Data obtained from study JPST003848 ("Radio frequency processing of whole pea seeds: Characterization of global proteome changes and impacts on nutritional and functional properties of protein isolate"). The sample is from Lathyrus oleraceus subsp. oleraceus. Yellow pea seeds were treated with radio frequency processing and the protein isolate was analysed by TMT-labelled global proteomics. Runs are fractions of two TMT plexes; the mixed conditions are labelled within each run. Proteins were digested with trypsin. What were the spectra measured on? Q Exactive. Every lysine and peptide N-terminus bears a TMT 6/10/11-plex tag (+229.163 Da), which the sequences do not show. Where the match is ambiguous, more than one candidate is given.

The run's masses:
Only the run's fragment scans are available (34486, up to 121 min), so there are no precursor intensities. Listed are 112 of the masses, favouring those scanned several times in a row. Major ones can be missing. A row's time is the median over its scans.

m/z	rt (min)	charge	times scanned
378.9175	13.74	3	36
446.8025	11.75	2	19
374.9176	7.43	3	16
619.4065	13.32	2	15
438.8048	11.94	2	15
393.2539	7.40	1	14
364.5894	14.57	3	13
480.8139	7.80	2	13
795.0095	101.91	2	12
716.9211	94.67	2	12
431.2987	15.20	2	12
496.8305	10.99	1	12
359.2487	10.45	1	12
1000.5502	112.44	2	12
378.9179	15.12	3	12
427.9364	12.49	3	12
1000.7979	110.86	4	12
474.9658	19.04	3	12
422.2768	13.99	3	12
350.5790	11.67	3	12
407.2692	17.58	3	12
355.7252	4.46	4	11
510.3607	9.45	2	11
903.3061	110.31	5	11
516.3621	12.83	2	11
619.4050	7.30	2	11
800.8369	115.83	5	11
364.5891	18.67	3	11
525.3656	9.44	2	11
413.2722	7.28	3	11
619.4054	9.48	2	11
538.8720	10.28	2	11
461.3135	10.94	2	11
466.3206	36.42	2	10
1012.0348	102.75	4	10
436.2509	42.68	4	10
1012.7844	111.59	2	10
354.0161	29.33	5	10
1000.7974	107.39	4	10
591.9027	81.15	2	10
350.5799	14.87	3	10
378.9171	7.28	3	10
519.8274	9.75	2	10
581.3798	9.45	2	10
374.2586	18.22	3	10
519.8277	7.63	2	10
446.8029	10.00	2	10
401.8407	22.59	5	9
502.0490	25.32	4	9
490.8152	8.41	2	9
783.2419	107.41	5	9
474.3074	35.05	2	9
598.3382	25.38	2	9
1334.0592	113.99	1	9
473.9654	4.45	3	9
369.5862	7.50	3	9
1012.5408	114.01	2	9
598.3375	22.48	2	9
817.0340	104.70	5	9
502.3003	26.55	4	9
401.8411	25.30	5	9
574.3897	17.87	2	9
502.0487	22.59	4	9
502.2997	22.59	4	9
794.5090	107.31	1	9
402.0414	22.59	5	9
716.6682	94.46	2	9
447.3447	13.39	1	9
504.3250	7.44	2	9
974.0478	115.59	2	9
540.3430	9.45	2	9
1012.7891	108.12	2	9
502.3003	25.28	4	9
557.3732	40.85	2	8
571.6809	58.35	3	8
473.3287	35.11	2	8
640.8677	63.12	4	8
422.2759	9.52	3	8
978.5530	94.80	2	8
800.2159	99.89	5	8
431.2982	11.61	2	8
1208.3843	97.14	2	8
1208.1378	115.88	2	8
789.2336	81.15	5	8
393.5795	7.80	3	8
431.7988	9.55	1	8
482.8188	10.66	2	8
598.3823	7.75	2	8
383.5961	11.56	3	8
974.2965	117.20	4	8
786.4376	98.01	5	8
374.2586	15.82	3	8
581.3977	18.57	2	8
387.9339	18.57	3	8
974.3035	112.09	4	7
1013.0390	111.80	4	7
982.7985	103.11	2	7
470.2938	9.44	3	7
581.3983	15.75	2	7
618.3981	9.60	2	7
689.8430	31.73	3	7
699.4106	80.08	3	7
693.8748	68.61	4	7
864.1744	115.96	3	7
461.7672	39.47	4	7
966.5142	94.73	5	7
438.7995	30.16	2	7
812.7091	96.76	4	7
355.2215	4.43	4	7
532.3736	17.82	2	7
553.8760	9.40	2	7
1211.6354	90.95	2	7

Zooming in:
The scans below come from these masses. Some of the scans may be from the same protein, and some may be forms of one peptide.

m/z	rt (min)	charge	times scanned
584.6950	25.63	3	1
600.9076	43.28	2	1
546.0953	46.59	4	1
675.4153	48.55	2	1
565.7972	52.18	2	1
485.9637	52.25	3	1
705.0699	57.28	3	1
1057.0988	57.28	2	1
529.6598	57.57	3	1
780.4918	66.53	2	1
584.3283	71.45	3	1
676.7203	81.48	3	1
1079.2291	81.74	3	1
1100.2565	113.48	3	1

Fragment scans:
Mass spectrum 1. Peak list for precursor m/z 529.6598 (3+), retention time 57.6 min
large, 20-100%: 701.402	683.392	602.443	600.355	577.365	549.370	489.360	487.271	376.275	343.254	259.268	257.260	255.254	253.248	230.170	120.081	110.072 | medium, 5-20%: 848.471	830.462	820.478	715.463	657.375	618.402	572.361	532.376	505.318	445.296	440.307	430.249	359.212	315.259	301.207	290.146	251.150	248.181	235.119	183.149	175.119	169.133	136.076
Possible identities:
1. EAGLTFHLLK | 99%
Source protein: Chalcone synthase 5 (CHS5, O23884) (or a close relative)
What each peak is: 110.072 imm(H); 120.081 imm(F); 230.170 cleaved tag; 251.150 int. HL; 359.212 b(1); 376.275 y(1); 430.249 b(2); 487.271 b(3); 489.360 y(2); 572.361 a(4); 600.355 b(4); 602.443 y(3); 683.392 b(5)-H2O; 701.402 b(5); 820.478 a(6); 830.462 b(6)-H2O; 848.471 b(6)

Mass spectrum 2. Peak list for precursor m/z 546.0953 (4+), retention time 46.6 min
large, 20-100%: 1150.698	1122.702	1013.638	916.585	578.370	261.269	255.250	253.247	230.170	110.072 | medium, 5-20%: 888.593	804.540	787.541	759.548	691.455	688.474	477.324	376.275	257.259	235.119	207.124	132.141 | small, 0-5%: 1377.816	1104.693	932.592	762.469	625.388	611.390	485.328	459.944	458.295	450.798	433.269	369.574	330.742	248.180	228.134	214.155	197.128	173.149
Possible identities:
1. TKVEPHVQLLTTK | 99%
Source protein: Uncharacterized protein (KIW84_050848, A0A9D4WKU0)
What each peak is: 110.072 imm(H); 207.124 int. PH-CO; 228.134 int. VQ; 230.170 cleaved tag; 235.119 int. PH; 376.275 y(1); 458.295 y(6)-NH3++; 459.944 b(8)+++; 477.324 y(2); 578.370 y(3); 625.388 b(7)++; 688.474 b(2); 691.455 y(4); 759.548 a(3); 787.541 b(3); 804.540 y(5); 888.593 a(4); 916.585 b(4); 932.592 y(6); 1013.638 b(5); 1122.702 a(6); 1150.698 b(6); 1377.816 b(8)

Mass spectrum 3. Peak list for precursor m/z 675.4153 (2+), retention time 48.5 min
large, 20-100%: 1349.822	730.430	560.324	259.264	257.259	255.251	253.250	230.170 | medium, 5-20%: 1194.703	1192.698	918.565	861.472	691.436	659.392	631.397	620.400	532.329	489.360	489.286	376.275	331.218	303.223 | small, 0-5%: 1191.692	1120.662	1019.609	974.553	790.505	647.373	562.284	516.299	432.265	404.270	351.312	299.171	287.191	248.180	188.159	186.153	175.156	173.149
Possible identities:
1. TTGAVAMLK | 99%
Source protein: CCT-theta (KIW84_061193, A0A9D4W3Q5)
What each peak is: 230.170 cleaved tag; 299.171 int. GAVA; 303.223 a(1); 331.218 b(1); 376.275 y(1); 404.270 a(2); 432.265 b(2); 489.286 b(3); 489.360 y(2); 532.329 a(4); 560.324 b(4); 620.400 y(3); 631.397 a(5); 659.392 b(5); 691.436 y(4); 730.430 b(6); 790.505 y(5); 861.472 b(7); 918.565 y(7); 974.553 b(8); 1019.609 y(8); 1349.822 parent

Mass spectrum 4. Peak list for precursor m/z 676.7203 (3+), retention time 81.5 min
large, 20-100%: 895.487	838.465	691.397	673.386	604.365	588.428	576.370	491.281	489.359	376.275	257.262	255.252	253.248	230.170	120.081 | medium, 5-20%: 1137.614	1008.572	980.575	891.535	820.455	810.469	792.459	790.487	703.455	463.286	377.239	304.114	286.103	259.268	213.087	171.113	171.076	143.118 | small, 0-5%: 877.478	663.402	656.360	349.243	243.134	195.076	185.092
Possible identities:
1. FNISFGLETSDVLK | 99%
Source protein: Serpin domain-containing protein (KIW84_051541, A0A9D4WMC9)
What each peak is: 120.081 imm(F); 143.118 int. GL-CO; 171.113 int. GL; 230.170 cleaved tag; 243.134 int. LE; 286.103 int. TSD-H2O; 304.114 int. TSD; 349.243 a(1); 376.275 y(1); 377.239 b(1); 463.286 a(2); 489.359 y(2); 491.281 b(2); 576.370 a(3); 588.428 y(3); 604.365 b(3); 663.402 a(4); 673.386 b(4)-H2O; 691.397 b(4); 703.455 y(4); 790.487 y(5); 810.469 a(5); 820.455 b(5)-H2O; 838.465 b(5); 877.478 b(6)-H2O; 891.535 y(6); 895.487 b(6); 980.575 a(7); 1008.572 b(7); 1137.614 b(8)

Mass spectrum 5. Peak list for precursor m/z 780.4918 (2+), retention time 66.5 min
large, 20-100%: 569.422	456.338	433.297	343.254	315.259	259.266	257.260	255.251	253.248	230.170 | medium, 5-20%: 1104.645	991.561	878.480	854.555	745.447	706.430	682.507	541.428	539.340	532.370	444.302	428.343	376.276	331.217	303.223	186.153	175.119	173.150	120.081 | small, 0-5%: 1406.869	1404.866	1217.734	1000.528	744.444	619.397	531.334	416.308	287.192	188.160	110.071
Possible identities:
1. LLIIGDSSVGK | 99%
Source protein: GTP-binding protein (KIW84_015915, Q08152)
What each peak is: 230.170 cleaved tag; 315.259 a(1); 343.254 b(1); 376.276 y(1); 428.343 a(2); 433.297 y(2); 456.338 b(2); 532.370 y(3); 541.428 a(3); 569.422 b(3); 619.397 y(4); 682.507 b(4); 706.430 y(5); 854.555 b(6); 878.480 y(7); 991.561 y(8); 1104.645 y(9); 1217.734 y(10)

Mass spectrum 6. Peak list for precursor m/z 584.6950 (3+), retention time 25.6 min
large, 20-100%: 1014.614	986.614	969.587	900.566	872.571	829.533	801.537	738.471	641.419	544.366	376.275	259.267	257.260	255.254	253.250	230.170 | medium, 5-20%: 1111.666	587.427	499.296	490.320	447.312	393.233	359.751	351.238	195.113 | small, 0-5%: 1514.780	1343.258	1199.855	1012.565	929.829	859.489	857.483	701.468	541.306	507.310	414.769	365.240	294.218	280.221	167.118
Possible identities:
1. KNQANPPPAK | 99%
Source protein: Heme-binding protein 2-like (KIW84_044210, A0A9D4XHW4)
What each peak is: 167.118 int. PP-CO; 195.113 int. PP; 230.170 cleaved tag; 294.218 b(1)++; 351.238 b(2)++; 376.275 y(1); 447.312 y(2); 499.296 b(5)-NH3++; 544.366 y(3); 587.427 b(1); 641.419 y(4); 701.468 b(2); 738.471 y(5); 801.537 a(3); 829.533 b(3); 872.571 a(4); 900.566 b(4); 986.614 a(5); 1014.614 b(5); 1111.666 b(6)

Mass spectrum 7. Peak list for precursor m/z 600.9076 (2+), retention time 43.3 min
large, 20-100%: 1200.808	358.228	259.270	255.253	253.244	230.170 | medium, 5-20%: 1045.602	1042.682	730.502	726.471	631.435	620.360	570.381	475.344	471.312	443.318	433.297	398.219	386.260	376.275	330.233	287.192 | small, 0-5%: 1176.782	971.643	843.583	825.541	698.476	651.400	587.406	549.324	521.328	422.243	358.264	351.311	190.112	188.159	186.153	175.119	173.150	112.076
Possible identities:
1. QLAIAVK | 95%
Source protein: Rab3GAP catalytic subunit conserved domain-containing protein (KIW84_054916, A0A9D5AF53)
What each peak is: 230.170 cleaved tag; 330.233 y(4)++; 358.228 b(1); 358.264 y(1)-H2O; 376.275 y(1); 443.318 a(2); 471.312 b(2); 475.344 y(2); 698.476 a(5); 726.471 b(5); 730.502 y(5); 825.541 b(6); 843.583 y(6); 1200.808 parent

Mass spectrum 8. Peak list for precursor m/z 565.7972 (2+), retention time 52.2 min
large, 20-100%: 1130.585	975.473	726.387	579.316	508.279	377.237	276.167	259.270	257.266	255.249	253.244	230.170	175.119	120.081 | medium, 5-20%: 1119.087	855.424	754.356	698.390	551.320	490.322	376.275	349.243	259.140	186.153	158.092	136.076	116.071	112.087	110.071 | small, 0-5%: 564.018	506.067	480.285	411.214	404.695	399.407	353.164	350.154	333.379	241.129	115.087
Possible identities:
1. FMAFETR | 99%
Source protein: EF-hand domain-containing protein (KIW84_063865, A0A9D4WA20)
What each peak is: 112.087 imm(R-NH3); 120.081 imm(F); 158.092 y(1)-NH3; 175.119 y(1); 230.170 cleaved tag; 259.140 y(2)-NH3; 276.167 y(2); 349.243 a(1); 350.154 int. MAF; 377.237 b(1); 480.285 a(2); 508.279 b(2); 551.320 a(3); 579.316 b(3); 698.390 a(4); 726.387 b(4); 754.356 y(6); 855.424 b(5); 1130.585 parent

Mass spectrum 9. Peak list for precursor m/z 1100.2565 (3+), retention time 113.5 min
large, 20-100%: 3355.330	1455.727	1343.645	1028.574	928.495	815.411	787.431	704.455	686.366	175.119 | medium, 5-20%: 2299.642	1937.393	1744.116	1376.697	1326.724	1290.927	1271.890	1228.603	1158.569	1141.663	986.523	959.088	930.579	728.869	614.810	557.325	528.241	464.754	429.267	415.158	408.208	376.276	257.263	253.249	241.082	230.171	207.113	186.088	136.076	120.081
Possible identities:
1. AQQEEIGDGANLVISFAGQLLQGAEELIR | 90%
Source protein: a variant or close relative of CCT-theta (KIW84_061193, A0A9D4W3Q5)
What each peak is: 120.081 imm(F); 175.119 y(1); 186.088 int. AN; 230.171 cleaved tag; 429.267 b(2); 557.325 b(3); 686.366 b(4); 787.431 y(7); 815.411 b(5); 928.495 b(6); 1028.574 y(9); 1141.663 y(10); 1228.603 b(10); 1455.727 b(12)

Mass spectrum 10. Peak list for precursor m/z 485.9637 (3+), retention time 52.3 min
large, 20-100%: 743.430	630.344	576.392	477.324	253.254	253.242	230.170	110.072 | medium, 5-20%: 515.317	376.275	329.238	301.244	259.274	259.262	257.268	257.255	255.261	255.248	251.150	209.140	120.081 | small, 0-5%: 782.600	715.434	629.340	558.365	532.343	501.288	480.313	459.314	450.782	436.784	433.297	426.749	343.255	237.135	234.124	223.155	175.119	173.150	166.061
Possible identities:
1. VWDLHVTK | 99%
Source protein: a variant or close relative of CCT-theta (KIW84_061193, A0A9D4W3Q5)
What each peak is: 110.072 imm(H); 209.140 int. HV-CO; 223.155 int. LH-CO; 230.170 cleaved tag; 237.135 int. HV; 251.150 int. LH; 301.244 a(1); 329.238 b(1); 376.275 y(1); 459.314 y(2)-H2O; 477.324 y(2); 515.317 b(2); 576.392 y(3); 630.344 b(3); 715.434 a(4); 743.430 b(4)

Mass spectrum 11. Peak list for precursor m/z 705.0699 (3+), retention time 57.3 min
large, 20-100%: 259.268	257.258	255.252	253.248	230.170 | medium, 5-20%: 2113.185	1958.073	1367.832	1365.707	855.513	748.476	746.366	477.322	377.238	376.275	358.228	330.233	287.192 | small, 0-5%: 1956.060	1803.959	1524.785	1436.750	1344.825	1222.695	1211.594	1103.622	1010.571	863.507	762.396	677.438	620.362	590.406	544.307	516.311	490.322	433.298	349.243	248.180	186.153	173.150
Possible identities:
1. GAWSDKFDASLTK | 99%
Source protein: Serpin domain-containing protein (KIW84_051541, A0A9D4WMC9)
What each peak is: 230.170 cleaved tag; 287.192 b(1); 330.233 a(2); 358.228 b(2); 376.275 y(1); 477.322 y(2); 516.311 a(3); 544.307 b(3); 590.406 y(3); 620.362 int. DKF; 677.438 y(4); 746.366 b(5); 748.476 y(5); 762.396 b(10)++; 863.507 y(6); 1010.571 y(7); 1103.622 b(6); 1365.707 b(8); 1367.832 y(8); 1436.750 b(9); 2113.185 parent

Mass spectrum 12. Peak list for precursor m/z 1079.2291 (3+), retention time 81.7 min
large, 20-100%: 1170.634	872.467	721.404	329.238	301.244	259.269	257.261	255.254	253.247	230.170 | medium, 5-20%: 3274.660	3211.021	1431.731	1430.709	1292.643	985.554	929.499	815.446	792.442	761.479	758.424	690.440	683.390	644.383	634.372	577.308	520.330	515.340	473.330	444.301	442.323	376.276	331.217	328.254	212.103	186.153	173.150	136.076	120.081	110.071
Possible identities:
1. TLAENGGLNAMEIISSLYAEHASGNSK | 98%
Source protein: CCT-theta (KIW84_061193, A0A9D4W3Q5)
What each peak is: 110.071 imm(H); 136.076 imm(Y); 230.170 cleaved tag; 331.217 b(1); 376.276 y(1); 444.301 b(2); 515.340 b(3); 634.372 y(4); 644.383 b(4); 721.404 y(5); 758.424 b(5); 792.442 y(6); 815.446 b(6); 872.467 b(7); 929.499 y(7); 985.554 b(8); 1170.634 b(10); 1292.643 y(10); 1430.709 b(12)

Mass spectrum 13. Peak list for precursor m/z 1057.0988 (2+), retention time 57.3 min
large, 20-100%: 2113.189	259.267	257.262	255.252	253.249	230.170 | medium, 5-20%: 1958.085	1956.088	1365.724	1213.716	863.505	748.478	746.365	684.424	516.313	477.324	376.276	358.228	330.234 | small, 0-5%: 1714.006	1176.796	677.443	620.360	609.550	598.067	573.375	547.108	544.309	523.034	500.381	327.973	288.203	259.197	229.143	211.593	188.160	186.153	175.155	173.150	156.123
The same neutral mass as scan 11, at another charge and at about the same time. Shared peaks include scan 11's b(3), b(5), b(8), y(1), y(2), y(4), y(5) and y(6).
Possible identities:
1. GAWSDKFDASLTK | 99%
Source protein: Serpin domain-containing protein (KIW84_051541, A0A9D4WMC9)
What each peak is: 230.170 cleaved tag; 259.197 a(1); 330.234 a(2); 358.228 b(2); 376.276 y(1); 477.324 y(2); 516.313 a(3); 544.309 b(3); 573.375 y(3)-NH3; 620.360 int. DKF; 677.443 y(4); 684.424 y(8)++; 746.365 b(5); 748.478 y(5); 863.505 y(6); 1365.724 b(8); 2113.189 parent

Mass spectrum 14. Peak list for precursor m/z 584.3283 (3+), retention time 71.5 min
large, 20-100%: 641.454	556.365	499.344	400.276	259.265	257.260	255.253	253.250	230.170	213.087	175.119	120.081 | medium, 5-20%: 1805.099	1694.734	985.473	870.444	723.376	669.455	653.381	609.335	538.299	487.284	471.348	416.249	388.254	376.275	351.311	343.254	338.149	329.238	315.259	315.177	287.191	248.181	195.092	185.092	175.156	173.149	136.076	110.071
Possible identities:
1. LGVGIPDFNATYVR | 99%
Source protein: HR-like lesion-inducer (KIW84_063726, A0A9D5A837)
What each peak is: 120.081 imm(F); 136.076 imm(Y); 175.119 y(1); 185.092 int. PD-CO; 213.087 int. PD; 230.170 cleaved tag; 315.259 a(1); 343.254 b(1); 400.276 b(2); 471.348 a(3); 499.344 b(3); 538.299 y(4); 556.365 b(4); 609.335 y(5); 641.454 a(5); 669.455 b(5); 723.376 y(6); 870.444 y(7); 985.473 y(8)

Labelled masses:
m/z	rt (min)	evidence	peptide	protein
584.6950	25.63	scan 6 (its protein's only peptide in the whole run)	KNQANPPPAK	Heme-binding protein 2-like (A0A9D4XHW4) (rests on one peptide)
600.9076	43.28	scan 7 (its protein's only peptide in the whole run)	QLAIAVK	Rab3GAP catalytic subunit conserved domain-containing protein (A0A9D5AF53) (rests on one peptide)
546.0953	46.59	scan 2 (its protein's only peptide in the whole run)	TKVEPHVQLLTTK	Uncharacterized protein (A0A9D4WKU0) (rests on one peptide)
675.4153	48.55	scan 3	TTGAVAMLK	CCT-theta (A0A9D4W3Q5)
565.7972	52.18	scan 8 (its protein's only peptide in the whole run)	FMAFETR	EF-hand domain-containing protein (A0A9D4WA20) (rests on one peptide)
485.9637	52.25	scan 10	VWDLHVTK	a variant or close relative of CCT-theta (A0A9D4W3Q5)
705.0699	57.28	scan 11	GAWSDKFDASLTK	Serpin domain-containing protein (A0A9D4WMC9)
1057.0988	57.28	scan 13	GAWSDKFDASLTK	Serpin domain-containing protein (A0A9D4WMC9)
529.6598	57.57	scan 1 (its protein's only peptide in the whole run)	EAGLTFHLLK	CHS5 (or a close relative) (rests on one peptide)
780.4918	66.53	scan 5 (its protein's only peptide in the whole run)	LLIIGDSSVGK	GTP-binding protein (Q08152) (rests on one peptide)
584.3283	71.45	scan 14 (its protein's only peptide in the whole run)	LGVGIPDFNATYVR	HR-like lesion-inducer (A0A9D5A837) (rests on one peptide)
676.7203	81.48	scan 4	FNISFGLETSDVLK	Serpin domain-containing protein (A0A9D4WMC9)
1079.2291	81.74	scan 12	TLAENGGLNAMEIISSLYAEHASGNSK	CCT-theta (A0A9D4W3Q5)
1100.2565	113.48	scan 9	AQQEEIGDGANLVISFAGQLLQGAEELIR	a variant or close relative of CCT-theta (A0A9D4W3Q5)

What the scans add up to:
- Scans 3, 9, 10 and 12: 4 peptides of CCT-theta (KIW84_061193, A0A9D4W3Q5) or of its close relatives.
- Scans 4, 11 and 13: 2 peptides of Serpin domain-containing protein (KIW84_051541, A0A9D4WMC9). These scans cover residues 176-188 and 281-294 of its 390 residues.